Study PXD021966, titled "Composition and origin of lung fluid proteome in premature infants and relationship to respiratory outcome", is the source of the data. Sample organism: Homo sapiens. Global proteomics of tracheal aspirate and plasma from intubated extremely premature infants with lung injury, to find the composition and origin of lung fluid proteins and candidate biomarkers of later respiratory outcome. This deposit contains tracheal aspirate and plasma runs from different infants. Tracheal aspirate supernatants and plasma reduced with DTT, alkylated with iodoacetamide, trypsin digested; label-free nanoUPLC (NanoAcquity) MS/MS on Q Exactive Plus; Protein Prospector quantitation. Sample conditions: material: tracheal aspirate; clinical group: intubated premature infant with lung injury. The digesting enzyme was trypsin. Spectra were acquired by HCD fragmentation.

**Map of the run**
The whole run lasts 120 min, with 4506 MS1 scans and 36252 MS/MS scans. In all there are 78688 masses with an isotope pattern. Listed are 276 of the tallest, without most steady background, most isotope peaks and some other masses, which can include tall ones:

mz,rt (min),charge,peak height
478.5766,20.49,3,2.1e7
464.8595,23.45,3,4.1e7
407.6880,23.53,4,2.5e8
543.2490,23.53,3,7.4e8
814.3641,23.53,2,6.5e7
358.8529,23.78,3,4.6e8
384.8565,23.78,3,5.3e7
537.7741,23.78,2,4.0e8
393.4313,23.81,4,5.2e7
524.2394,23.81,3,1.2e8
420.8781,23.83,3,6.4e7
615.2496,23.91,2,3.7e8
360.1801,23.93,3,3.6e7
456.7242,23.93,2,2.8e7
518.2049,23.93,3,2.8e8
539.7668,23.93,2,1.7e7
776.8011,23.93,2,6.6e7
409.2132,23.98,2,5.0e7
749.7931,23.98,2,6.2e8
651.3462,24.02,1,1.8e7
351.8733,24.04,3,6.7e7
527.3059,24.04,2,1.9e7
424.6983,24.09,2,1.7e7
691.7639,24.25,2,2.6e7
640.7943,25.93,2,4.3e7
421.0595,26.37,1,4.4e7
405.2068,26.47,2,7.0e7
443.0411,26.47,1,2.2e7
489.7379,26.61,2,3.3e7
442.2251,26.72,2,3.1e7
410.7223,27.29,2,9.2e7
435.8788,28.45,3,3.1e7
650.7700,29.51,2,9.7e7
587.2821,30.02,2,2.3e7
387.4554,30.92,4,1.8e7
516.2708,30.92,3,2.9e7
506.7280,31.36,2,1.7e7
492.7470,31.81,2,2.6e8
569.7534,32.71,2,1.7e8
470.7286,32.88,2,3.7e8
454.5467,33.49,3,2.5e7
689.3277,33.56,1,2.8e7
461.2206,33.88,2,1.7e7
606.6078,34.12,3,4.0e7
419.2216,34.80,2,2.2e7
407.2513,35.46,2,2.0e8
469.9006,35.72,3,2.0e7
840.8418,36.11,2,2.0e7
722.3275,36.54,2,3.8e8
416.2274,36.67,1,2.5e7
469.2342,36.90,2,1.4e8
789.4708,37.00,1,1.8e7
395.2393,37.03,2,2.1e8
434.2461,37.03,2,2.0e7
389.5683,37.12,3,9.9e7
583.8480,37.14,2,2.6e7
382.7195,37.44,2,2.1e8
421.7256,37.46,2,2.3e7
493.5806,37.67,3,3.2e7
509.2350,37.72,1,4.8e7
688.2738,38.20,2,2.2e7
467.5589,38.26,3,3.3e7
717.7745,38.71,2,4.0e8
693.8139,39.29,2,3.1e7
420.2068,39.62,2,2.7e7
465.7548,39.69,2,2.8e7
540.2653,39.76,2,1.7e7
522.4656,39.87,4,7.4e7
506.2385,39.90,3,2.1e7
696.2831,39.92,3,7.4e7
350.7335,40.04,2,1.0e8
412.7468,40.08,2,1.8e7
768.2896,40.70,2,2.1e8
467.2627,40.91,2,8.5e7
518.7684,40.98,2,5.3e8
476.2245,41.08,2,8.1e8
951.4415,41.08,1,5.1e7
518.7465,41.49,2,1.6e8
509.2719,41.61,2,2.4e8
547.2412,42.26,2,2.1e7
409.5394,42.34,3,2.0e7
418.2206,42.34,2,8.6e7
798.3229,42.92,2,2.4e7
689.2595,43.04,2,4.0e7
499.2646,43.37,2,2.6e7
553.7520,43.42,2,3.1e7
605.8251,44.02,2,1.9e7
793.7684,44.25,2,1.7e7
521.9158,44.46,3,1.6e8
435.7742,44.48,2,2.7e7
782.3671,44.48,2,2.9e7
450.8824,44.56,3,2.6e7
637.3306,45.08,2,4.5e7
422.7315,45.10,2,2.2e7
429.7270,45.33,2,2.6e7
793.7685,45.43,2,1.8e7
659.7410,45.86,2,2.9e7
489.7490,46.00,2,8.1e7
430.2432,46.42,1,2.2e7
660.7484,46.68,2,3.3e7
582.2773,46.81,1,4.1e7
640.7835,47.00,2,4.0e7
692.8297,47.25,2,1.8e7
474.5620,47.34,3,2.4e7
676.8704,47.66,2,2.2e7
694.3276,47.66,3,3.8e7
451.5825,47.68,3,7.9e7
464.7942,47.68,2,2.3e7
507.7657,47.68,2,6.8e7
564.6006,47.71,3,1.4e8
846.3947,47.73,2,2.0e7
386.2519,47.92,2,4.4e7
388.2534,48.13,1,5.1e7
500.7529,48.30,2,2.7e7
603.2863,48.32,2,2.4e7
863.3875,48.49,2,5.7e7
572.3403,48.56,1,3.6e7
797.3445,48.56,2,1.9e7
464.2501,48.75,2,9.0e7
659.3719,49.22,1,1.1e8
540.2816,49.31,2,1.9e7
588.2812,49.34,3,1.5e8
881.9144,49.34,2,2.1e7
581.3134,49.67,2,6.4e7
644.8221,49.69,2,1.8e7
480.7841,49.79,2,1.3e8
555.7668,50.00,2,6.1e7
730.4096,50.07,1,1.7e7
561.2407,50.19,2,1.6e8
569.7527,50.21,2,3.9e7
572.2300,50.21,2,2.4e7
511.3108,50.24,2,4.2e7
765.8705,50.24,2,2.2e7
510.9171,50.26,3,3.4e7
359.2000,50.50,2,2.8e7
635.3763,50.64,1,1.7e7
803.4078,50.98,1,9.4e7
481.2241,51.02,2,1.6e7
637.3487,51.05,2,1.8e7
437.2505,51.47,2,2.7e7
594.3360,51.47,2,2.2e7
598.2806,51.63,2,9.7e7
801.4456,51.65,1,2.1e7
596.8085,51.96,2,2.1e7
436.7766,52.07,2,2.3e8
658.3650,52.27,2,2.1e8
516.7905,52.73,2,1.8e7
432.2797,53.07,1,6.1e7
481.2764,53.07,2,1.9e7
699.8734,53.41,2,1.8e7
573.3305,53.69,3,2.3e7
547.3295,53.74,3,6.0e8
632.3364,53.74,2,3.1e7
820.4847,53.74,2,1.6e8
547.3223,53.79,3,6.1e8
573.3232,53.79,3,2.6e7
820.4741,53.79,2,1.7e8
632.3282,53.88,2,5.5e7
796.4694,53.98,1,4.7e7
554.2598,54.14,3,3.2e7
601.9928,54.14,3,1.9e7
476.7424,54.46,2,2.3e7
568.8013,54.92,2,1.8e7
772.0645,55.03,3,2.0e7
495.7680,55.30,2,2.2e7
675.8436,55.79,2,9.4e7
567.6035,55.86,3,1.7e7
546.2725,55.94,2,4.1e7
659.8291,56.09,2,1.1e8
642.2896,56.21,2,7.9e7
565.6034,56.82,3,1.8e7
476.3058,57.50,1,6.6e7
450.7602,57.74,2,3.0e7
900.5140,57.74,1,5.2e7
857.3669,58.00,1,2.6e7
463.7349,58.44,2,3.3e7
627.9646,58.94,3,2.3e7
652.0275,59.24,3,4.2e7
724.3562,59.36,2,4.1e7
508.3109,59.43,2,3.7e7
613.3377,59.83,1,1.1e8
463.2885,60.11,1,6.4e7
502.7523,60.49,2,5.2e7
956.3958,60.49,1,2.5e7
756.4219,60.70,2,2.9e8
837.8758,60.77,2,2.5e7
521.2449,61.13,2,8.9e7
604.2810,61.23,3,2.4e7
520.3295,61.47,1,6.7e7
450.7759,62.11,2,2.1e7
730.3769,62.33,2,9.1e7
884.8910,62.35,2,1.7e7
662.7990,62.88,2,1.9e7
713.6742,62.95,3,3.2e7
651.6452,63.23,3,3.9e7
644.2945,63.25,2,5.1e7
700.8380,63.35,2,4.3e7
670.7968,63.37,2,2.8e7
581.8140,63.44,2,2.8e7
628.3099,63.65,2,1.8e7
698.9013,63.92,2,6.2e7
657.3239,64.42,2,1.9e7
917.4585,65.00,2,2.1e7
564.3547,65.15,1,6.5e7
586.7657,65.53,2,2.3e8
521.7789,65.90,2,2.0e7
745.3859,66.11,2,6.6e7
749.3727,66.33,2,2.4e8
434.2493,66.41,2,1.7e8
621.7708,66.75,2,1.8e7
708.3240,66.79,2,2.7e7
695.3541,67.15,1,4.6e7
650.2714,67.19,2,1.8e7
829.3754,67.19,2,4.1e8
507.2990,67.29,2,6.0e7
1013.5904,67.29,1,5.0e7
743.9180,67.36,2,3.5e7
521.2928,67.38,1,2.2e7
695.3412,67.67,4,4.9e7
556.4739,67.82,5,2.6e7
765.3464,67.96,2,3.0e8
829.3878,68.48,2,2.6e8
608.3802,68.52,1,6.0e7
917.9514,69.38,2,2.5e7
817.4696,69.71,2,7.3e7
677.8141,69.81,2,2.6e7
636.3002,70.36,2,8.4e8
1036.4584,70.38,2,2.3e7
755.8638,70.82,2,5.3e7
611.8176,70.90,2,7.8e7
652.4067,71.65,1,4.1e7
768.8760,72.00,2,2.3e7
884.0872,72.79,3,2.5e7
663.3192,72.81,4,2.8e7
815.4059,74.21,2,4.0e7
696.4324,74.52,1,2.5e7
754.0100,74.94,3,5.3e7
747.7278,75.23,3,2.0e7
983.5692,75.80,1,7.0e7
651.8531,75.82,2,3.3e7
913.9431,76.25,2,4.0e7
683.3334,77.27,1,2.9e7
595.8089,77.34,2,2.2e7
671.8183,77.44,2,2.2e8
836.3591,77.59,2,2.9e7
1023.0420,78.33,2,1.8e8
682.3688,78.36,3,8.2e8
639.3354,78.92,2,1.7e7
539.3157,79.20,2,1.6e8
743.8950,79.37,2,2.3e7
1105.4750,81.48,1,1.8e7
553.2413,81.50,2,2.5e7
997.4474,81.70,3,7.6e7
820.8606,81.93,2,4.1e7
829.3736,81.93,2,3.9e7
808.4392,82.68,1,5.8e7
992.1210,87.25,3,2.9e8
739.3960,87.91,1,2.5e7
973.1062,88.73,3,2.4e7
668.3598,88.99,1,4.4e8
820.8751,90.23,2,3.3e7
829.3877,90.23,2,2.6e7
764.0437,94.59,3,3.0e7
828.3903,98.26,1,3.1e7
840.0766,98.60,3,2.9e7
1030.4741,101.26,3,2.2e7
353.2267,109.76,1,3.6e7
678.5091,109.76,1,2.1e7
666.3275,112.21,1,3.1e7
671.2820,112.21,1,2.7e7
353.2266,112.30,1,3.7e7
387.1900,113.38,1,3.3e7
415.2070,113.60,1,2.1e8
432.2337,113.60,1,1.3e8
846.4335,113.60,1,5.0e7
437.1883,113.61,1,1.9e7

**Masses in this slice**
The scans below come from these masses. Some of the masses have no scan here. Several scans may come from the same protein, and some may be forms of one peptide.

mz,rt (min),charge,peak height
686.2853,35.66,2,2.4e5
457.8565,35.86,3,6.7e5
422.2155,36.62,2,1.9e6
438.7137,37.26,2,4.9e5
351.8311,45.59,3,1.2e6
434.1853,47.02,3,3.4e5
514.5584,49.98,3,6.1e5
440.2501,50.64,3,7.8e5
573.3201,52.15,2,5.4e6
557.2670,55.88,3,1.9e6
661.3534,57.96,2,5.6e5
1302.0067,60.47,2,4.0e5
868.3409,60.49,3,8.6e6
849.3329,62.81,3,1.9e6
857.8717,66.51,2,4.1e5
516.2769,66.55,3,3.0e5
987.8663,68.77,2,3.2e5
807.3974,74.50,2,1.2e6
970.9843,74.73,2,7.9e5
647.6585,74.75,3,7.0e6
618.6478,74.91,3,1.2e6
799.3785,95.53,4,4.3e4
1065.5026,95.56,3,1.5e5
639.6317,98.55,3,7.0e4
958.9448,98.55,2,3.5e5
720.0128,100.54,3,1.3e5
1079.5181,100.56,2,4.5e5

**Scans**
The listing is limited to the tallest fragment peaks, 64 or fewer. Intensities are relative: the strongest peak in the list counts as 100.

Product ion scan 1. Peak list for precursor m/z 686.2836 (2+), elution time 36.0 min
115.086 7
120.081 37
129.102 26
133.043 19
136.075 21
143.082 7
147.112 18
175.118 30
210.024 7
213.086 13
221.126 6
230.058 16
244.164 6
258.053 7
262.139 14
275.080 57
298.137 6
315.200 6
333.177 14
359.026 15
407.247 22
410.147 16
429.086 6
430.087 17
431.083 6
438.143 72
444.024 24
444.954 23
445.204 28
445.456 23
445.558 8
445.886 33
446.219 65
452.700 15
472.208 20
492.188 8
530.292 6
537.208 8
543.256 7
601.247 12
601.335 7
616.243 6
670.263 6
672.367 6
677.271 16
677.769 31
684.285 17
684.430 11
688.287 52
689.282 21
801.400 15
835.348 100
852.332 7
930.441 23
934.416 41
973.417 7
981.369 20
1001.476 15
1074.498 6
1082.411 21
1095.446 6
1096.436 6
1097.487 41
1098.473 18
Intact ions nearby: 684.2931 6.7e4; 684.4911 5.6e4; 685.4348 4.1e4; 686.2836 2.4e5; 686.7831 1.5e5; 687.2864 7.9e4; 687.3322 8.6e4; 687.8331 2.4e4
Matched peaks: y1 +R = 175.118, y3 +HC[Carbamidomethyl] = 472.208, y4 +E = 601.247, y5 +S = 688.287, y6 +F = 835.348, y7 +V = 934.416, y8 +Y = 1097.487, b2 +C[Carbamidomethyl]N = 275.080, b3 +Y = 438.143, b4 +V = 537.208, b5 +F = 684.285, y5-18 = 670.263, b2-17 = 258.053, a1 = 133.043, a3 = 410.147, precursor-18^2+ = 677.271, precursor-17^2+ = 677.769, imm F = 120.081, imm Y = 136.075
Leading candidate: C[Carbamidomethyl]NYVFSEHC[Carbamidomethyl]R
Estimated confidence: 0.99
Source protein: Mucin-5B (MUC5B, Q9HC84)

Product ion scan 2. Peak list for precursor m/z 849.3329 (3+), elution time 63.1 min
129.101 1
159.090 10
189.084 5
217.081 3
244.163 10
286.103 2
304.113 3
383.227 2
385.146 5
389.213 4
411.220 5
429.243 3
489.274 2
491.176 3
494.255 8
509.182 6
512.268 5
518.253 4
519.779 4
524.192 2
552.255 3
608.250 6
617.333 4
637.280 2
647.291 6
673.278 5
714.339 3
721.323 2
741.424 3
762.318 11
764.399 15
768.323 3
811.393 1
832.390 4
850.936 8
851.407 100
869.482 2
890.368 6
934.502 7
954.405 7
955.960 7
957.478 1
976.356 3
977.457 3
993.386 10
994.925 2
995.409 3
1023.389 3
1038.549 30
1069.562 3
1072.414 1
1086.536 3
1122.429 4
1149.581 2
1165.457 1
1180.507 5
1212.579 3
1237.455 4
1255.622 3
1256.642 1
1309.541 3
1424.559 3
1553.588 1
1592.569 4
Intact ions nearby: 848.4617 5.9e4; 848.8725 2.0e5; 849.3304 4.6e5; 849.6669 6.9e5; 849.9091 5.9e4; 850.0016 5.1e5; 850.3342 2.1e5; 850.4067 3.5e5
Matched peaks: y3 +NQK = 389.213, y4 +E = 518.253, y5 +E = 647.291, y6 +D = 762.318, y7 +Q = 890.368, y8 +C = 993.386, y9 +E = 1122.429, y10 +D = 1237.455, y13 +PEE = 1592.569, y17^2+ = 1072.414, y18^2+ +W = 1165.457, b2 +DT = 217.081, b6 = 768.323, b7 +W = 954.405, b9 +PE = 1180.507, b10 +E = 1309.541, b11 +D = 1424.559, b12 +E = 1553.588, y1-18 = 129.101, y8-17 = 976.356, b3-18 = 385.146, a2 = 189.084, int. WVEH = 552.255, imm W = 159.090
Leading candidate: DTWVEHWPEEDECQDEENQK
Estimated confidence: 0.99
Source protein: Complement C3 (C3, P01024)

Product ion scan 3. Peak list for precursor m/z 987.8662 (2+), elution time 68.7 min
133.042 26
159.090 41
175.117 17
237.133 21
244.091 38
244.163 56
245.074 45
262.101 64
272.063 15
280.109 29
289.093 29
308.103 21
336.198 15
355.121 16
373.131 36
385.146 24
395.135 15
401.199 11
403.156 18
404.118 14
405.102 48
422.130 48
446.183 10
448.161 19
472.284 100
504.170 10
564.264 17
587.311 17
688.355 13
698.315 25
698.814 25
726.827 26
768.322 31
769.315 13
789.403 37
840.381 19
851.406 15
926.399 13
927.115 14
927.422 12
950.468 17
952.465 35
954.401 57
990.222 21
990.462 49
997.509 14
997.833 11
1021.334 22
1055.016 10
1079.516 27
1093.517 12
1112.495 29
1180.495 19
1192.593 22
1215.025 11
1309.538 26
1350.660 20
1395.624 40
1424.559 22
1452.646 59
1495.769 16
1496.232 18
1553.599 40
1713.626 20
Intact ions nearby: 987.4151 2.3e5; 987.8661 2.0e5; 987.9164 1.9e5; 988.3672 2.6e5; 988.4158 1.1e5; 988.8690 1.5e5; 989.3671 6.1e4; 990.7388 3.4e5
Relative to scan 2, this peptide measures about 571.26 Da lighter. Shared peaks include scan 2's b6, b7, b9, b10, b11 and b12. Shifted by that mass: scan 2's y8 to 422.130 (y3 here).
Matched peaks: y2 +QD = 262.101, y3 +C[Carbamidomethyl] = 422.130, y8 = 1021.334, b3 +DTW = 403.156, b6 +VEH = 768.322, b7 +W = 954.401, b9 +PE = 1180.495, b10 +E = 1309.538, b11 +D = 1424.559, b12 +E = 1553.599, b13 +C[Carbamidomethyl] = 1713.626, y2-18 = 244.091, y2-17 = 245.074, y3-18 = 404.118, y3-17 = 405.102, b3-18 = 385.146, imm C(cam) = 133.042, imm W = 159.090
Leading candidate: DTWVEHWPEEDEC[Carbamidomethyl]QD
Estimated confidence: 0.99
Source protein: Complement C3 (C3, P01024)

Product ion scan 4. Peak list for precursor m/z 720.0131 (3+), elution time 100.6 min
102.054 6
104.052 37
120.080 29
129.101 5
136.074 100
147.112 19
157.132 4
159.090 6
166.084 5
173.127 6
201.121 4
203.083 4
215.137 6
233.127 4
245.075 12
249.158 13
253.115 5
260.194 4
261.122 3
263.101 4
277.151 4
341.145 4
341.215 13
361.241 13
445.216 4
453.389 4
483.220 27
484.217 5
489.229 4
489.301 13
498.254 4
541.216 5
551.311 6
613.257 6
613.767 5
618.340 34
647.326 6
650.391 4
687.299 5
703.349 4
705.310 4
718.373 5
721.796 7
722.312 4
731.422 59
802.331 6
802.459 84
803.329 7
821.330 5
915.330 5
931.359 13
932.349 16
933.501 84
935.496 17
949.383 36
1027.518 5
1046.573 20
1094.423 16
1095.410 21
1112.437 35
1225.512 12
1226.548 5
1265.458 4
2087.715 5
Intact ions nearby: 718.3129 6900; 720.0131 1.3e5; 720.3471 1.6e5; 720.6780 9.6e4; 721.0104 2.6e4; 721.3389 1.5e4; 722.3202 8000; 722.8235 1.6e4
Matched peaks: y1 +K = 147.112, y2 +I = 260.194, y3 +T = 361.241, y4 +Q = 489.301, y5 +E = 618.340, y6 +I = 731.422, y7 +A = 802.459, y8 +M = 933.501, y9 +I = 1046.573, b6 = 705.310, b8 +DE = 949.383, b9 +Y = 1112.437, b10 +I = 1225.512, y1-18 = 129.101, b5-17 = 541.216, b6-18 = 687.299, b7-18 = 802.331, b8-18 = 931.359, b8-17 = 932.349, b9-18 = 1094.423, b9-17 = 1095.410, int. LS-28 = 173.127, int. LS = 201.121, int. MA = 203.083, int. TI = 215.137, int. DE = 245.075, int. YI-28 = 249.158, int. DF = 263.101, int. YI = 277.151, imm E = 102.054, imm M = 104.052, imm F = 120.080, imm Y = 136.074
Leading candidate: QLSNDFDEYIMAIEQTIK
Estimated confidence: 0.99
Source protein: Complement C3 (C3, P01024)

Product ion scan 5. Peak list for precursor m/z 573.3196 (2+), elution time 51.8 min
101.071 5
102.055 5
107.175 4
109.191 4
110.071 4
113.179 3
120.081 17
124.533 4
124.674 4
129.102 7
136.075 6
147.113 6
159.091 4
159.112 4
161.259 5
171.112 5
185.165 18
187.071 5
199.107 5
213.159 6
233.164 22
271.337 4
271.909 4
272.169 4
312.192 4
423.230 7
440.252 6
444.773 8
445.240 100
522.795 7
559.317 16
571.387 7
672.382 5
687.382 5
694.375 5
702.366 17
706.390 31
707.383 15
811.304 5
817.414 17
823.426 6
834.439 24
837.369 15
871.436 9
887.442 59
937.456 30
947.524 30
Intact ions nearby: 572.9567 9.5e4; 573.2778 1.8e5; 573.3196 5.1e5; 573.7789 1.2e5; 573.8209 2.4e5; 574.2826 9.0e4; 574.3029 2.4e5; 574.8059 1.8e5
Matched peaks: y1 +K = 147.113, y5 = 559.317, y6 +F = 706.390, y7 +Q = 834.439, y8 +L = 947.524, y9^2+ +P = 522.795, b2 +TP = 199.107, b3 +L = 312.192, b4 +Q = 440.252, y1-18 = 129.102, y7-17 = 817.414, b4-17 = 423.230, a2 = 171.112, imm Q = 101.071, imm F = 120.081
Leading candidate: TPLQFGNLQK
Estimated confidence: 0.99
Source protein: Mucin-5B (MUC5B, Q9HC84)

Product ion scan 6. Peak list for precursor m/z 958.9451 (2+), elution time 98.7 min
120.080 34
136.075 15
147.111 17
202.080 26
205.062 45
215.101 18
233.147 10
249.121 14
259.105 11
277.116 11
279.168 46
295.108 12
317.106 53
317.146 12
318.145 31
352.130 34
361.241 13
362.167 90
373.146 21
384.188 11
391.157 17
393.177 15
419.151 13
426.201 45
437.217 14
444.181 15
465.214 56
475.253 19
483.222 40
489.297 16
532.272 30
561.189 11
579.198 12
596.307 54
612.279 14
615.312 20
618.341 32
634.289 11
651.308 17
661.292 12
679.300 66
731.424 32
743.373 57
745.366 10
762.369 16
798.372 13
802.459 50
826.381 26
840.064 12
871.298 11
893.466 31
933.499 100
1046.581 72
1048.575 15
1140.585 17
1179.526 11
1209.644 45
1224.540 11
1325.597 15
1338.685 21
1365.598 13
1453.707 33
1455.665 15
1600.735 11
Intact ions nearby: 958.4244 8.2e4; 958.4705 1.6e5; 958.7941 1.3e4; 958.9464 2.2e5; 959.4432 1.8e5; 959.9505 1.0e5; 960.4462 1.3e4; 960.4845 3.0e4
Compared with scan 4, this peptide measures about 241.14 Da lighter. Shared peaks include that scan's y1, y3, y4, y5, y6, y7, y8 and y9. Moved by the same mass: scan 4's b9 to 871.298 (b7 here).
Matched peaks: y1 +K = 147.111, y3 +TI = 361.241, y4 +Q = 489.297, y5 +E = 618.341, y6 +I = 731.424, y7 +A = 802.459, y8 +M = 933.499, y9 +I = 1046.581, y10 +Y = 1209.644, y11 +E = 1338.685, y12 +D = 1453.707, b2 +SN = 202.080, b3 +D = 317.106, b5 +FD = 579.198, b7 +EY = 871.298, b5-18 = 561.189, imm F = 120.080, imm Y = 136.075
Leading candidate: SNDFDEYIMAIEQTIK
Estimated confidence: 0.99
Source protein: Complement C3 (C3, P01024)

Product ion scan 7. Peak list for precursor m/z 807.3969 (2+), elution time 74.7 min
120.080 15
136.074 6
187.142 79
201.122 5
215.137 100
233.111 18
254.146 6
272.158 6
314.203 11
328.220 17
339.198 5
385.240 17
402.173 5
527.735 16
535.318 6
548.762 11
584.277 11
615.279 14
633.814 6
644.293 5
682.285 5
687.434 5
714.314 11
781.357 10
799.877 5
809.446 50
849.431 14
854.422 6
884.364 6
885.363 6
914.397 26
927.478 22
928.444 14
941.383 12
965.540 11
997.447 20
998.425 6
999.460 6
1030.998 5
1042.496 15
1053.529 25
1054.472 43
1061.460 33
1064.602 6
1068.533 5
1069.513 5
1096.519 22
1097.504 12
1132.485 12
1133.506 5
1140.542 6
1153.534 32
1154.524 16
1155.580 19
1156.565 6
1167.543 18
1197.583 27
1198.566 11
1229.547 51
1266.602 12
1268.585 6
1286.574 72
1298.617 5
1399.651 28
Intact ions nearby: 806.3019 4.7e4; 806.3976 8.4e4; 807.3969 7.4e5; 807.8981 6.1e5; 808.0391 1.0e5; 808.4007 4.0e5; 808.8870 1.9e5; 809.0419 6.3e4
Matched peaks: y2 +VD = 233.111, y6 = 714.314, y8 +AE = 914.397, y9 +F = 1061.460, y10 +A = 1132.485, y11 +P = 1229.547, y11^2+ = 615.279, y12 +G = 1286.574, y13 +L = 1399.651, b2 +TL = 215.137, b3 +L = 328.220, b4 +G = 385.240, b12 = 1268.585, b6-18 = 535.318, b10-18 = 1042.496, a2 = 187.142, int. LGPA = 339.198, imm F = 120.080
Leading candidate: TLLGPAFAEC[Carbamidomethyl]HALVD
Estimated confidence: 0.99
Source protein: Mucin-5B (MUC5B, Q9HC84)

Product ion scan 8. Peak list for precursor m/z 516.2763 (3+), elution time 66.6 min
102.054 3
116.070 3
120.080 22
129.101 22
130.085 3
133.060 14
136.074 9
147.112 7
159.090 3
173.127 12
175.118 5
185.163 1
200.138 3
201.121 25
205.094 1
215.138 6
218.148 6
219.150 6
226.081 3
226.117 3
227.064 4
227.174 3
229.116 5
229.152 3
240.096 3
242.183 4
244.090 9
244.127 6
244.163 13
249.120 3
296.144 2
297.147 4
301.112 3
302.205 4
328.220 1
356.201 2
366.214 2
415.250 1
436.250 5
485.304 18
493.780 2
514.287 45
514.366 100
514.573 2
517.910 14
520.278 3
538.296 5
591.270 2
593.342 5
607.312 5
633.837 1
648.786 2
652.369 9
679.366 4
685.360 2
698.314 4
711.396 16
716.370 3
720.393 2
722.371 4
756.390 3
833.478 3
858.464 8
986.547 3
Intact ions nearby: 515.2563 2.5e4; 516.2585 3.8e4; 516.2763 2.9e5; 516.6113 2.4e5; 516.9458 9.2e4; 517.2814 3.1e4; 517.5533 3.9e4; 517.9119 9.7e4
Matched peaks: y1 +K = 147.112, y5 = 485.304, y7 +PE = 711.396, y7^2+ = 356.201, y8 +F = 858.464, y9^2+ +K = 493.780, y12^2+ +GFI = 652.369, b2 +DQ = 244.090, b3 +G = 301.112, y1-18 = 129.101, y1-17 = 130.085, y2-18 = 242.183, b2-18 = 226.081, b2-17 = 227.064, int. PGA = 226.117, imm E = 102.054, imm F = 120.080
Leading candidate: DQGFIKFPEPGAIK
Estimated confidence: 0.98
Source protein: Small proline-rich protein 3 (SPRR3, Q9UBC9)

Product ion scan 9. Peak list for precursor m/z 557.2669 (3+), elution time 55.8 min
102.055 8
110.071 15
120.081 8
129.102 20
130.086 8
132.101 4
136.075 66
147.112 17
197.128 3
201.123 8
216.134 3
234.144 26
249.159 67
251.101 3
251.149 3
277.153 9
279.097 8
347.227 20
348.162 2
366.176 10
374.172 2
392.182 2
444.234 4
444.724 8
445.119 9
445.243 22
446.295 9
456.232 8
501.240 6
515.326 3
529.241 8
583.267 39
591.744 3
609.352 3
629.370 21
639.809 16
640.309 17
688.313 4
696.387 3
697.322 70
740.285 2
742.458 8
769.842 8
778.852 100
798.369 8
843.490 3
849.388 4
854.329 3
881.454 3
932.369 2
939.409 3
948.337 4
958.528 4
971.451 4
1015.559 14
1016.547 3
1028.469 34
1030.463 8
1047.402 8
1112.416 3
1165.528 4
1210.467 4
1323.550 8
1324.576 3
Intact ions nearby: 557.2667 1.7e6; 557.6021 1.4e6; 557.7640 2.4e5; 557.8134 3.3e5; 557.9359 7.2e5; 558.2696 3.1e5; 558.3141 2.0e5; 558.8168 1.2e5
Matched peaks: y1 +K = 147.112, y2 +S = 234.144, y3 +L = 347.227, y4 +V = 446.295, y5 +Y = 609.352, y6 +S = 696.387, y8 +DC[Carbamidomethyl] = 971.451, y9 +G = 1028.469, y10 +H = 1165.528, y10^2+ = 583.267, y11^2+ +L = 639.809, y12^2+ +D = 697.322, y13^2+ +Y = 778.852, b2 +LY = 277.153, b3 +D = 392.182, b11 = 1323.550, y1-18 = 129.102, y1-17 = 130.086, y2-18 = 216.134, y12-18^2+ = 688.313, y13-18^2+ = 769.842, b3-18 = 374.172, a2 = 249.159, int. LS = 201.123, int. SY = 251.101, int. LH = 251.149, int. YD = 279.097, int. DLH = 366.176, int. YDLH = 529.241, imm H = 110.071, imm Y = 136.075, y11^2+ M+1 = 640.309
Leading candidate: LYDLHGDC[Carbamidomethyl]SYVLSK
Estimated confidence: 0.99
Source protein: Mucin-5B (MUC5B, Q9HC84)
Another precursor seems to contribute: VGDTLNLNLR/2 at m/z 557.81, with y4 = 515.326, y5 = 629.370, y6 = 742.458, y8 = 958.528

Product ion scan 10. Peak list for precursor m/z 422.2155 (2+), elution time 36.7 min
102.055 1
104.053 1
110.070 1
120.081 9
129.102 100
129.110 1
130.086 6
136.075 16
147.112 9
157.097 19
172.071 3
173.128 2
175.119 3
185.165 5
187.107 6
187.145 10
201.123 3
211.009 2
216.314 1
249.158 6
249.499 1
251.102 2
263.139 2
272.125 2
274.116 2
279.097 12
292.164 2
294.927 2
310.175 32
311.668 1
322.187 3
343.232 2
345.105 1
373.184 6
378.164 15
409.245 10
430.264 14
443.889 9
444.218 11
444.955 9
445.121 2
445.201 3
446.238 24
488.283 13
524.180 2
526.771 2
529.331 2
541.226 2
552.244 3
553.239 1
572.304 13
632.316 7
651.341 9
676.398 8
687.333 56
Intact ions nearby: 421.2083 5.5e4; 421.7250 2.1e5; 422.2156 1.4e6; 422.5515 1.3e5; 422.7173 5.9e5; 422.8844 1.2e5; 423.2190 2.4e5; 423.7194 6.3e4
Matched peaks: y1 +K = 147.112, y2 +Y = 310.175, y3 +V = 409.245, y4 +Y = 572.304, y5 +D = 687.333, b2 +GV = 157.097, b3 +D = 272.125, y1-17 = 130.086, y2-18 = 292.164, a2 = 129.102, int. DY-28 = 251.102, int. YV = 263.139, int. DY = 279.097, int. VDY = 378.164, int. DYVY = 541.226, imm Y = 136.075
Leading candidate: GVDYVYK
Estimated confidence: 0.98
Source protein: Complement C3 (C3, P01024)

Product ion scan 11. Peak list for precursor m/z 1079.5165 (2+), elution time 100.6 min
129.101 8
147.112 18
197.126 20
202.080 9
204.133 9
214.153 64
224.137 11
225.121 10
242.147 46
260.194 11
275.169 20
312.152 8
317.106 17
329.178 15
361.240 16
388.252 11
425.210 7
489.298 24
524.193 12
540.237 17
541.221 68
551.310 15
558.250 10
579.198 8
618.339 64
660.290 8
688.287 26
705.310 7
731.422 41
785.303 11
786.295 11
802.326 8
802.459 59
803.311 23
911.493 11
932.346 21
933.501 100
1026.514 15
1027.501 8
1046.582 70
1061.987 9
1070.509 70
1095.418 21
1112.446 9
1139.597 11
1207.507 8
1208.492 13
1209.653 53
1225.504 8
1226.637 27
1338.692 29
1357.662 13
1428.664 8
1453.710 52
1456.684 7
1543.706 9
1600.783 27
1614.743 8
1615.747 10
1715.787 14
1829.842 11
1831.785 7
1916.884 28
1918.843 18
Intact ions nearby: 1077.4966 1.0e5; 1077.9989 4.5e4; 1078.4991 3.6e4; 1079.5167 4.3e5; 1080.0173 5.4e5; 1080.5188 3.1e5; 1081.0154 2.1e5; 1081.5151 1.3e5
Same neutral mass as scan 4, at another charge and at about the same time. The peaks in common include that scan's y2, y3, y4, y5, y6, y7, y8 and y9.
Matched peaks: y1 +K = 147.112, y2 +I = 260.194, y3 +T = 361.240, y4 +Q = 489.298, y5 +E = 618.339, y6 +I = 731.422, y7 +A = 802.459, y8 +M = 933.501, y9 +I = 1046.582, y10 +Y = 1209.653, y11 +E = 1338.692, y12 +D = 1453.710, y13 +F = 1600.783, y14 +D = 1715.787, y15 +N = 1829.842, y16 +S = 1916.884, b2 +QL = 242.147, b3 +S = 329.178, b5 +ND = 558.250, b6 +F = 705.310, b9 +DEY = 1112.446, y1-18 = 129.101, b2-18 = 224.137, b2-17 = 225.121, b3-17 = 312.152, b4-18 = 425.210, b5-18 = 540.237, b5-17 = 541.221, b6-17 = 688.287, b7-18 = 802.326, b7-17 = 803.311, b8-17 = 932.346, b9-17 = 1095.418, b10-18 = 1207.507, b10-17 = 1208.492, a2 = 214.153, precursor-18^2+ = 1070.509, int. SN = 202.080, int. SND = 317.106
Leading candidate: QLSNDFDEYIMAIEQTIK
Estimated confidence: 0.99
Source protein: Complement C3 (C3, P01024)

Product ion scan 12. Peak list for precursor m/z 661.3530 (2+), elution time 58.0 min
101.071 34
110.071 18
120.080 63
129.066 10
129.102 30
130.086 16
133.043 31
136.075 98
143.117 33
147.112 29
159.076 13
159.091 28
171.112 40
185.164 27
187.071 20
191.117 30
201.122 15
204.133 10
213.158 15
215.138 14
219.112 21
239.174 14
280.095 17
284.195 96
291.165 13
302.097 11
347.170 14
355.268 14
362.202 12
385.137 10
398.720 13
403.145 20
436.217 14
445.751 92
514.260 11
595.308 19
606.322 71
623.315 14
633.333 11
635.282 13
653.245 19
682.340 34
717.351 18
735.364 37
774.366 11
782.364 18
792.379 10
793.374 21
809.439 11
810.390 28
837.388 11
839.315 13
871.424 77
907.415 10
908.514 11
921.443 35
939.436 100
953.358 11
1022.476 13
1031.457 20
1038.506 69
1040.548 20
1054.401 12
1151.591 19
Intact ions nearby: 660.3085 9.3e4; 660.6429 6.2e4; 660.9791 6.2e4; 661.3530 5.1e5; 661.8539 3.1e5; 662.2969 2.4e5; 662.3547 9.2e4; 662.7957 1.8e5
Matched peaks: y1 +K = 147.112, y5 = 595.308, y6 +S = 682.340, y7 +Q = 810.390, y8 +E = 939.436, y9 +V = 1038.506, y10 +L = 1151.591, b2 +GL = 171.112, b3 +L = 284.195, y1-18 = 129.102, y1-17 = 130.086, y7-18 = 792.379, y7-17 = 793.374, a2 = 143.117, imm Q = 101.071, imm Y = 136.075
Leading candidate: GLLVEQSGDYIK
Estimated confidence: 0.99
Source protein: Mucin-5B (MUC5B, Q9HC84)

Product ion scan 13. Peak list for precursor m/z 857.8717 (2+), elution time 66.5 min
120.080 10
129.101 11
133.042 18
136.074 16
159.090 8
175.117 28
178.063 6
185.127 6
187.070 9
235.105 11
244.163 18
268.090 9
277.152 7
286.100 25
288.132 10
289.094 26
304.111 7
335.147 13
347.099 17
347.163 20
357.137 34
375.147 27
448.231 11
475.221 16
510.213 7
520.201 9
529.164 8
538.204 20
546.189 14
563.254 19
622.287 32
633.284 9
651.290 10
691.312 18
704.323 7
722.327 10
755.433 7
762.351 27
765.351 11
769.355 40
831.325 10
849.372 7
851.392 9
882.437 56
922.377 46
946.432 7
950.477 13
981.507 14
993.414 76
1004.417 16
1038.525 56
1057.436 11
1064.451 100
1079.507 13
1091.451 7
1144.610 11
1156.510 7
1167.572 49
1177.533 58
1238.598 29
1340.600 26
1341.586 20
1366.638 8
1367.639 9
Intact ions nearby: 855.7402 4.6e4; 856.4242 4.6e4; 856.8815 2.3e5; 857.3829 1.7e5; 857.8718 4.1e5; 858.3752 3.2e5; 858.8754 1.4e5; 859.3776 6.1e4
Matched peaks: y1 +R = 175.117, y2 +C[Carbamidomethyl] = 335.147, y3 +L = 448.231, y4 +D = 563.254, y5 +Q = 691.312, y6 +A = 762.351, y7 +C[Carbamidomethyl] = 922.377, y8 +A = 993.414, y9 +A = 1064.451, y10 +L = 1177.533, y11 +Y = 1340.600, b3 +DST = 304.111, b4 +A = 375.147, b5 +Y = 538.204, b6 +L = 651.290, b7 +A = 722.327, b3-18 = 286.100, b4-18 = 357.137, b5-18 = 520.201, b6-18 = 633.284, b7-18 = 704.323, a5 = 510.213, int. LA = 185.127, int. AY = 235.105, int. YL = 277.152, imm C(cam) = 133.042, imm Y = 136.074
Leading candidate: DSTAYLAAC[Carbamidomethyl]AQDLC[Carbamidomethyl]R
Estimated confidence: 0.99
Source protein: Mucin-5B (MUC5B, Q9HC84)

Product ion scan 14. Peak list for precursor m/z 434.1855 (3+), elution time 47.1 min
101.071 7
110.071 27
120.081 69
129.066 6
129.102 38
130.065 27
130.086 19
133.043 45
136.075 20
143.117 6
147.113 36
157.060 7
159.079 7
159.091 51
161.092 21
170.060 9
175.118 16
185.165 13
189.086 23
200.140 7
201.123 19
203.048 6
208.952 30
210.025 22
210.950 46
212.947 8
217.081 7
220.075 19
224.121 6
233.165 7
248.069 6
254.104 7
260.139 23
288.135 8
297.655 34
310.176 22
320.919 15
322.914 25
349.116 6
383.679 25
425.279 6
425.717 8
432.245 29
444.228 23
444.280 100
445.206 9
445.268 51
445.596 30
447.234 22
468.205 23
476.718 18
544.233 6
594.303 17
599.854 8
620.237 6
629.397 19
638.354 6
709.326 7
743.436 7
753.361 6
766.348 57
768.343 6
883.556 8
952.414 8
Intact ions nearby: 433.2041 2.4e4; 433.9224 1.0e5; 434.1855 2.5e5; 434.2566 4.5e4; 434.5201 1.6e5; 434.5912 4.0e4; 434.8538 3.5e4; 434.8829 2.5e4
Matched peaks: y1 +K = 147.113, y2 +Y = 310.176, y3 +H = 447.234, y3^2+ = 224.121, y4 +F = 594.303, y4^2+ = 297.655, y5 +D = 709.326, y6 +G = 766.348, y6^2+ = 383.679, y7^2+ +W = 476.718, b2 +C[Carbamidomethyl]S = 248.069, b3 +T = 349.116, y1-18 = 129.102, y1-17 = 130.086, y7-17^2+ = 468.205, a1 = 133.043, a2 = 220.075, int. ST-28 = 161.092, int. ST = 189.086, int. TW-28 = 260.139, int. TW = 288.135, imm H = 110.071, imm F = 120.081, imm Y = 136.075, imm W = 159.091
Leading candidate: C[Carbamidomethyl]STWGDFHYK
Estimated confidence: 0.99
Source protein: Mucin-5B (MUC5B, Q9HC84)

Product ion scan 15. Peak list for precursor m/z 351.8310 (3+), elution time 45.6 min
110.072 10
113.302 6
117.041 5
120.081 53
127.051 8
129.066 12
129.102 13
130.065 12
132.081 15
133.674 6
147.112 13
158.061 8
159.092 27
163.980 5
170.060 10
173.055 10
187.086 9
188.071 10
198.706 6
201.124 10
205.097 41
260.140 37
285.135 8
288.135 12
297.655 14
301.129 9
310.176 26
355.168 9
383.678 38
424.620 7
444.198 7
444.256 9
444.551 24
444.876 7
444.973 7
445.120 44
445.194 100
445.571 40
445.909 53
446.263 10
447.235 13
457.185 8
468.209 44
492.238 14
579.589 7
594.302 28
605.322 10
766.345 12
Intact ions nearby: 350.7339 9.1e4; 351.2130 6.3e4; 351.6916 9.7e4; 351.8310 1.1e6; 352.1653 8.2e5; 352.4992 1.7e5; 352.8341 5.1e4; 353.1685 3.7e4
Against scan 14, this peptide measures about 247.06 Da lighter. Recurring here: scan 14's y1, y2, y3, y4, y4^2+, y6 and y6^2+.
Matched peaks: y1 +K = 147.112, y2 +Y = 310.176, y3 +H = 447.235, y4 +F = 594.302, y4^2+ = 297.655, y5^2+ +D = 355.168, y6 +G = 766.345, y6^2+ = 383.678, b2 +TW = 288.135, y1-18 = 129.102, y7-17^2+ = 468.209, a2 = 260.140, int. GDFH = 457.185, imm H = 110.072, imm F = 120.081, imm W = 159.092
Leading candidate: TWGDFHYK
Estimated confidence: 0.99
Source protein: Mucin-5B (MUC5B, Q9HC84)

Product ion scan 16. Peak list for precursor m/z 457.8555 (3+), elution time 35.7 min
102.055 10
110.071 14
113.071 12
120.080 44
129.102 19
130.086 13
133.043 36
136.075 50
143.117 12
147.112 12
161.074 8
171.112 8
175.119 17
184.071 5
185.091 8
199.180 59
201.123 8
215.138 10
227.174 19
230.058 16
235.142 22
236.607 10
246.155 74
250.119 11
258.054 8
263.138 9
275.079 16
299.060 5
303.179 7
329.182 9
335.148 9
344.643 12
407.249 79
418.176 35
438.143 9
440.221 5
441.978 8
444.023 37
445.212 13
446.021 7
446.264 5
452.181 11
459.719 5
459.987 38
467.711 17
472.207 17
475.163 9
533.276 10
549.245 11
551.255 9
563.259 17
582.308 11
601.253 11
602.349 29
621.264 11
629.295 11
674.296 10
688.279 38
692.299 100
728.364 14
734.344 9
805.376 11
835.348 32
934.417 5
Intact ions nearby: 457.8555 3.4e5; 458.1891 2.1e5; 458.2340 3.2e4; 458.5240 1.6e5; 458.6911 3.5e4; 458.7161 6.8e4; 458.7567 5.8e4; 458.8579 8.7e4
Same neutral mass as scan 1, in a different charge state and at about the same time. The peaks in common include scan 1's b2, b3, y1, y3, y4, y5, y6 and y7.
Matched peaks: y1 +R = 175.119, y2 +C[Carbamidomethyl] = 335.148, y3 +H = 472.207, y3^2+ = 236.607, y4 +E = 601.253, y5 +S = 688.279, y5^2+ = 344.643, y6 +F = 835.348, y6^2+ = 418.176, y7 +V = 934.417, y7^2+ = 467.711, y8^2+ +Y = 549.245, b2 +C[Carbamidomethyl]N = 275.079, b3 +Y = 438.143, b2-17 = 258.054, a1 = 133.043, precursor-17^3+ = 452.181, imm E = 102.055, imm H = 110.071, imm F = 120.080, imm Y = 136.075
Leading candidate: C[Carbamidomethyl]NYVFSEHC[Carbamidomethyl]R
Estimated confidence: 0.99
Source protein: Mucin-5B (MUC5B, Q9HC84)

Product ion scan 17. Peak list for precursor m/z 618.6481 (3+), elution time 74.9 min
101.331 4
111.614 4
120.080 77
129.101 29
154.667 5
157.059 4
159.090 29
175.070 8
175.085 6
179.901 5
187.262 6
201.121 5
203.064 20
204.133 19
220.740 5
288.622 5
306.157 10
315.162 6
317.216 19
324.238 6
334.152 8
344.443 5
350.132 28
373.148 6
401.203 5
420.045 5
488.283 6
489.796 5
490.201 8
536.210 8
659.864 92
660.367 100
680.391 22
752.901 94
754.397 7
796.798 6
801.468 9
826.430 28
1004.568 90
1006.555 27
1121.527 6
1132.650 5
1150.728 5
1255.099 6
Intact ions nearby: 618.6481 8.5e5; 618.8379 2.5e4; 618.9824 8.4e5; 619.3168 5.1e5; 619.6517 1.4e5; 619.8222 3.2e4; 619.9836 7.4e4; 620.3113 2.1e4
Matched peaks: y2 +GK = 204.133, y3 +I = 317.216, y6 +SYI = 680.391, y9 +PNL = 1004.568, y10 +K = 1132.650, y12^2+ +GE = 659.864, y13^2+ +W = 752.901, y14^2+ +F = 826.430, b2 +SD = 203.064, b3 +F = 350.132, b4 +W = 536.210, y1-18 = 129.101, a2 = 175.070, int. LS = 201.121, int. FW-28 = 306.157, int. GEK = 315.162, int. FW = 334.152, int. WGE = 373.148, imm F = 120.080, imm W = 159.090, y12^2+ M+1 = 660.367
Leading candidate: SDFWGEKPNLSYIIGK
Estimated confidence: 0.99
Source protein: Complement C3 (C3, P01024)

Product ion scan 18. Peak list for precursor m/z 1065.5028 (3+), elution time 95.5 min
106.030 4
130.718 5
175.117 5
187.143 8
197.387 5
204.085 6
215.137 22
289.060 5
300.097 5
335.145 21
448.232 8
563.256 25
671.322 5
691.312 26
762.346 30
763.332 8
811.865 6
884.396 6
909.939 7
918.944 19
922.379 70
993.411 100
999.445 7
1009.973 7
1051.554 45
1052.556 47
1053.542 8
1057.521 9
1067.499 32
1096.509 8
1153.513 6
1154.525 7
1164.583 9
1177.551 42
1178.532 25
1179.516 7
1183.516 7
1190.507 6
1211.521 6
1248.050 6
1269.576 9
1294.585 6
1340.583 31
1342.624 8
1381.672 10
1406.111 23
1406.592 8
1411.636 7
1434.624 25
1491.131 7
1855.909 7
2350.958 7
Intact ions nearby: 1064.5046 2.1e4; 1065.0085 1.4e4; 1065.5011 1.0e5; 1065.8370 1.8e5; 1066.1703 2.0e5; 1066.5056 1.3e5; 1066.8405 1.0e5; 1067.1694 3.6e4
Compared with scan 13, this peptide measures about 1479.76 Da heavier. The peaks in common include that scan's y3, y4, y5, y6, y7, y8, y10 and y11.
Matched peaks: y1 +R = 175.117, y2 +C[Carbamidomethyl] = 335.145, y3 +L = 448.232, y4 +D = 563.256, y5 +Q = 691.312, y6 +A = 762.346, y7 +C[Carbamidomethyl] = 922.379, y8 +A = 993.411, y10 +LA = 1177.551, y11 +Y = 1340.583, y12 +A = 1411.636, y22^2+ = 1248.050, b2 +TL = 215.137, b13 = 1381.672, b18-18^2+ = 918.944, a2 = 187.143
Leading candidate: TLLGPAFAEC[Carbamidomethyl]HALVDSTAYLAAC[Carbamidomethyl]AQDLC[Carbamidomethyl]R
Estimated confidence: 0.99
Source protein: Mucin-5B (MUC5B, Q9HC84)

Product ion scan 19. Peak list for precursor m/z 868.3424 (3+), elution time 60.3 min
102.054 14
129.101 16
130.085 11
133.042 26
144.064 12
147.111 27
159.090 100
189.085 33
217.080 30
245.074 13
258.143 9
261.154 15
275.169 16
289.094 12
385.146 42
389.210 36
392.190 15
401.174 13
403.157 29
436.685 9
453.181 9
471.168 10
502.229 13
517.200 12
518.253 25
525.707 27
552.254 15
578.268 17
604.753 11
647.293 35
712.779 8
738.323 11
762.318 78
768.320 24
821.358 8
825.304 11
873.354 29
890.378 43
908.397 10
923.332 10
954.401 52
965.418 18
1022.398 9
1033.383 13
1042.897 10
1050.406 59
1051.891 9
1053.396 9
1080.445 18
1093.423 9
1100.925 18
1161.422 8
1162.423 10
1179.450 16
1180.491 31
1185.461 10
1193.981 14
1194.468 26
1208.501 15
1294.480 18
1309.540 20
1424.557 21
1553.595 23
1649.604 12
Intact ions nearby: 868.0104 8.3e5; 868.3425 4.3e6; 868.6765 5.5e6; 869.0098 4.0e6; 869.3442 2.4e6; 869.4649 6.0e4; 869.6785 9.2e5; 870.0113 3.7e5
Against scan 2, the neutral mass is about 57.03 Da heavier. Shared peaks include scan 2's b10, b11, b12, y3, y4, y5, y6 and y7. Shifted by that mass, divided by the ion's charge: that scan's y8 to 1050.406, y9 to 1179.450, y10 to 1294.480, y13 to 1649.604, y17^2+ to 1100.925.
Matched peaks: y1 +K = 147.111, y2 +Q = 275.169, y3 +N = 389.210, y4 +E = 518.253, y5 +E = 647.293, y6 +D = 762.318, y7 +Q = 890.378, y8 +C[Carbamidomethyl] = 1050.406, y8^2+ = 525.707, y9 +E = 1179.450, y10 +D = 1294.480, y13 +PEE = 1649.604, y13^2+ = 825.304, y17^2+ = 1100.925, y18^2+ +W = 1193.981, b2 +DT = 217.080, b3 +W = 403.157, b4 +V = 502.229, b6 +EH = 768.320, b7 +W = 954.401, b9 +PE = 1180.491, b10 +E = 1309.540, b11 +D = 1424.557, b11^2+ = 712.779, b12 +E = 1553.595, y1-18 = 129.101, y1-17 = 130.085, y2-17 = 258.143, y7-17 = 873.354, y7-18^2+ = 436.685, y8-17 = 1033.383, y8-17^2+ = 517.200, y9-18 = 1161.422, y9-17 = 1162.423, y16-17^2+ = 1042.897, y18-17^2+ = 1185.461, b3-18 = 385.146, a2 = 189.085, int. ED = 245.074, int. C[Carbamidomethyl]Q = 289.094, int. EHW = 453.181, int. PEED = 471.168, int. WVEH = 552.254, imm E = 102.054, imm C(cam) = 133.042, imm W = 159.090
Leading candidate: DTWVEHWPEEDEC[Carbamidomethyl]QDEENQK
Estimated confidence: 0.99
Source protein: Complement C3 (C3, P01024)

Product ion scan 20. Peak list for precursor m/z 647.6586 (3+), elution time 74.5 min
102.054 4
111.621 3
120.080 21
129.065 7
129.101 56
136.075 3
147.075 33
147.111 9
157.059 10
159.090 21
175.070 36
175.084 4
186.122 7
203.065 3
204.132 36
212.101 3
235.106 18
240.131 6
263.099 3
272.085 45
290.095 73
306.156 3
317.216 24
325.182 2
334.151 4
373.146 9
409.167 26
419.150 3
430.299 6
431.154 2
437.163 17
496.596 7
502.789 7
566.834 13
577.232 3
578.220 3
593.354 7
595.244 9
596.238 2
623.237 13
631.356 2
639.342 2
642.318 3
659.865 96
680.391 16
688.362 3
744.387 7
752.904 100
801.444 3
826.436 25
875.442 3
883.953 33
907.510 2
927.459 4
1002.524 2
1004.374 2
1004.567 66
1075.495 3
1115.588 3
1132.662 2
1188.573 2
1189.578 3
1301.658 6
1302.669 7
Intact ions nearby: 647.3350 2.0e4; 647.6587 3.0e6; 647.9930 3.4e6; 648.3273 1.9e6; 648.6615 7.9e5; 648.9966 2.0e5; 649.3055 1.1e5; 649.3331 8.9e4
Against scan 17, this peptide measures about 87.03 Da heavier. The peaks in common include that scan's y2, y3, y6, y9, y10, y12^2+, y13^2+ and y14^2+. Shifted by that mass: that scan's b2 to 290.095 (b3 here), b3 to 437.163 (b4 here), b4 to 623.237 (b5 here).
Matched peaks: y1 +K = 147.111, y2 +G = 204.132, y3 +I = 317.216, y4 +I = 430.299, y5 +Y = 593.354, y6 +S = 680.391, y8 +NL = 907.510, y9 +P = 1004.567, y9^2+ = 502.789, y10 +K = 1132.662, y10^2+ = 566.834, y11^2+ +E = 631.356, y12^2+ +G = 659.865, y13^2+ +W = 752.904, y14^2+ +F = 826.436, y15^2+ +D = 883.953, y16^2+ +S = 927.459, b2 +SS = 175.070, b3 +D = 290.095, b4 +F = 437.163, b5 +W = 623.237, y1-18 = 129.101, y2-18 = 186.122, y13-17^2+ = 744.387, y15-17^2+ = 875.442, b2-18 = 157.059, b3-18 = 272.085, b4-18 = 419.150, a2 = 147.075, a4 = 409.167, a5 = 595.244, int. SD = 203.065, int. PN = 212.101, int. DF-28 = 235.106, int. DF = 263.099, int. FW-28 = 306.156, int. PNL = 325.182, int. FW = 334.151, int. WGE = 373.146, int. PNLSYI = 688.362, imm E = 102.054, imm F = 120.080, imm Y = 136.075, imm W = 159.090
Leading candidate: SSDFWGEKPNLSYIIGK
Estimated confidence: 0.99
Source protein: Complement C3 (C3, P01024)

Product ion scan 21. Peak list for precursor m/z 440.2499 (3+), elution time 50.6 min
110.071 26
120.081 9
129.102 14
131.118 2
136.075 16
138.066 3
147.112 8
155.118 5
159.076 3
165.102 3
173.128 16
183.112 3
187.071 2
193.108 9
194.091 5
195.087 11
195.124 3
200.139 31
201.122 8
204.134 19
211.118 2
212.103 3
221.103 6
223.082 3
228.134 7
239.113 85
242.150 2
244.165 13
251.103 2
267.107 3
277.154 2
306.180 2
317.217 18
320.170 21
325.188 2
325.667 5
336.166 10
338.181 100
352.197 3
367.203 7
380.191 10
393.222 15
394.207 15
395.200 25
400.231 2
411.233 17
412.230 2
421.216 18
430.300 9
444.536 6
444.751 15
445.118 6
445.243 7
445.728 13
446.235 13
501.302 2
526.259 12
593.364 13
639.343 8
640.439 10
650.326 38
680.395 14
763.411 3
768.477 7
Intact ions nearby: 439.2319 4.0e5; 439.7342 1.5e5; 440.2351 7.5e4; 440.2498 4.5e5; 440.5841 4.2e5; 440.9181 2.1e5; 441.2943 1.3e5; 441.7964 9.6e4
Compared with scan 17, this peptide measures about 535.19 Da lighter. Recurring here: scan 17's y2, y3 and y6.
Matched peaks: y1 +K = 147.112, y2 +G = 204.134, y3 +I = 317.217, y4 +I = 430.300, y5 +Y = 593.364, y6 +S = 680.395, b2 +GE = 187.071, b5 +KPN = 526.259, b6 +L = 639.343, y1-18 = 129.102, b4-18 = 394.207, a2 = 159.076, int. PNL = 325.188, imm Y = 136.075
Leading candidate: GEKPNLSYIIGK
Estimated confidence: 0.99
Source protein: Complement C3 (C3, P01024)

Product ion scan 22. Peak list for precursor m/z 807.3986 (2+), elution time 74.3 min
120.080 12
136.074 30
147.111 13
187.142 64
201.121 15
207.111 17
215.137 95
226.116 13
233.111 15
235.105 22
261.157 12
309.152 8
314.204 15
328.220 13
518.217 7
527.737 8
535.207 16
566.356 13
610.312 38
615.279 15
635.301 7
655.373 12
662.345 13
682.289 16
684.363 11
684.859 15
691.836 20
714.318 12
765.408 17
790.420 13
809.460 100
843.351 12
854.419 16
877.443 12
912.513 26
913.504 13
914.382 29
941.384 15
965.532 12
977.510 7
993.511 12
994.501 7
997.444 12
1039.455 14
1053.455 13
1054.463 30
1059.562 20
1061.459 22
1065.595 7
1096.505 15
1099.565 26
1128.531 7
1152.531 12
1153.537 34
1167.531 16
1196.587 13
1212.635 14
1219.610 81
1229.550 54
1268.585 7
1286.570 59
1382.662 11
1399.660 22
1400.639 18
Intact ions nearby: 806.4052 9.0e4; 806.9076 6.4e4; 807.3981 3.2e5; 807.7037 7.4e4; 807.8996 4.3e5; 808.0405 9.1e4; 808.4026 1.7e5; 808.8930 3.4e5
The same precursor as scan 7 and at about the same time. The peaks in common include scan 7's b3, y2, y6, y9, y11, y11^2+, y12 and y13.
Matched peaks: y2 +VD = 233.111, y6 = 714.318, y7 +E = 843.351, y9 +FA = 1061.459, y11 +PA = 1229.550, y11^2+ = 615.279, y12 +G = 1286.570, y13 +L = 1399.660, b2 +TL = 215.137, b3 +L = 328.220, a2 = 187.142, int. GPA = 226.116, imm F = 120.080
Leading candidate: TLLGPAFAEC[Carbamidomethyl]HALVD
Estimated confidence: 0.99
Source protein: Mucin-5B (MUC5B, Q9HC84)

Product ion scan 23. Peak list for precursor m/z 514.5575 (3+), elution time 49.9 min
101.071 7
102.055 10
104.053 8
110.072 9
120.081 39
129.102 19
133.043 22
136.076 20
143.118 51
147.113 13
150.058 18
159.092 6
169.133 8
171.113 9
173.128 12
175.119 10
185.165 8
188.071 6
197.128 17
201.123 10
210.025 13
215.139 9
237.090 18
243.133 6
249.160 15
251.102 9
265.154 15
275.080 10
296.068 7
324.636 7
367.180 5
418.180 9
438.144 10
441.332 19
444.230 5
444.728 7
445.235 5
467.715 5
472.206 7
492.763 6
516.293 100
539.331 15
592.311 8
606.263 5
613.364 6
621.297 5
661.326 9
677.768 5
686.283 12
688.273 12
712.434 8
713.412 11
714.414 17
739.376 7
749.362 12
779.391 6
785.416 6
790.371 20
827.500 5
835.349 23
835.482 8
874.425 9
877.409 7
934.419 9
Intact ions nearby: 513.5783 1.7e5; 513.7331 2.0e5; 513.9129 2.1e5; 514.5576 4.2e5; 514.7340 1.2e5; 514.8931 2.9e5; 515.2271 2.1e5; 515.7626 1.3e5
Against scan 1, the neutral mass is about 170.10 Da heavier. The peaks in common include that scan's y1, y3, y5, y6 and y7.
Matched peaks: y1 +R = 175.119, y3 +HC[Carbamidomethyl] = 472.206, y5 +SE = 688.273, y6 +F = 835.349, y6^2+ = 418.180, y7 +V = 934.419, y7^2+ = 467.715, y9^2+ +NY = 606.263, y10^2+ +C[Carbamidomethyl] = 686.283, b2 +GL = 171.113, y10-17^2+ = 677.768, a2 = 143.118, int. C[Carbamidomethyl]NY = 438.144, imm E = 102.055, imm H = 110.072, imm F = 120.081, imm C(cam) = 133.043, imm Y = 136.076
Leading candidate: GLC[Carbamidomethyl]NYVFSEHC[Carbamidomethyl]R
Estimated confidence: 0.99
Source protein: Mucin-5B (MUC5B, Q9HC84)

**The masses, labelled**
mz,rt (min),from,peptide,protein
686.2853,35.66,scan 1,C[Carbamidomethyl]NYVFSEHC[Carbamidomethyl]R,MUC5B
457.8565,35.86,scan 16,C[Carbamidomethyl]NYVFSEHC[Carbamidomethyl]R,MUC5B
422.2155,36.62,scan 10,GVDYVYK,C3
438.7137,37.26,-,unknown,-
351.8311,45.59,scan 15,TWGDFHYK,MUC5B
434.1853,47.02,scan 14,C[Carbamidomethyl]STWGDFHYK,MUC5B
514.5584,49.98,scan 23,GLC[Carbamidomethyl]NYVFSEHC[Carbamidomethyl]R,MUC5B
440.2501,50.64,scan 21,GEKPNLSYIIGK,C3
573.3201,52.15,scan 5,TPLQFGNLQK,MUC5B
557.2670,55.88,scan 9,LYDLHGDC[Carbamidomethyl]SYVLSK,MUC5B
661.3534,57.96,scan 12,GLLVEQSGDYIK,MUC5B
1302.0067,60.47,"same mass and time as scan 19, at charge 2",DTWVEHWPEEDEC[Carbamidomethyl]QDEENQK,C3
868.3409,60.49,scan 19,DTWVEHWPEEDEC[Carbamidomethyl]QDEENQK,C3
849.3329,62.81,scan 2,DTWVEHWPEEDECQDEENQK,C3
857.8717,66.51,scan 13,DSTAYLAAC[Carbamidomethyl]AQDLC[Carbamidomethyl]R,MUC5B
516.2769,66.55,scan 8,DQGFIKFPEPGAIK,SPRR3
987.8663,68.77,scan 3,DTWVEHWPEEDEC[Carbamidomethyl]QD,C3
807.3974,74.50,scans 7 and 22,TLLGPAFAEC[Carbamidomethyl]HALVD,MUC5B
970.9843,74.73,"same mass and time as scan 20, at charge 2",SSDFWGEKPNLSYIIGK,C3
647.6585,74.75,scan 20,SSDFWGEKPNLSYIIGK,C3
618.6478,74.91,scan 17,SDFWGEKPNLSYIIGK,C3
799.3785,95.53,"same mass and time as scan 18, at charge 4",TLLGPAFAEC[Carbamidomethyl]HALVDSTAYLAAC[Carbamidomethyl]AQDLC[Carbamidomethyl]R,MUC5B
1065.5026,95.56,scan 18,TLLGPAFAEC[Carbamidomethyl]HALVDSTAYLAAC[Carbamidomethyl]AQDLC[Carbamidomethyl]R,MUC5B
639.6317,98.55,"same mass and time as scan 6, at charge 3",SNDFDEYIMAIEQTIK,C3
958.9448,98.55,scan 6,SNDFDEYIMAIEQTIK,C3
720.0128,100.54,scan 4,QLSNDFDEYIMAIEQTIK,C3
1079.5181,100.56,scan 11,QLSNDFDEYIMAIEQTIK,C3

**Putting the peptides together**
- Scans 1, 5, 7, 9, 12, 13, 14, 15, 16, 18, 22 and 23: 10 peptides of Mucin-5B (MUC5B, Q9HC84). These scans cover residues 77-86, 97-108, 163-174, 227-236, 265-293 and 440-453 of its 5762 residues.
- Scans 2, 3, 4, 6, 10, 11, 17, 19, 20 and 21: 8 peptides of Complement C3 (C3, P01024). These scans cover residues 1540-1546, 1553-1570 and 1608-1644 of its 1663 residues.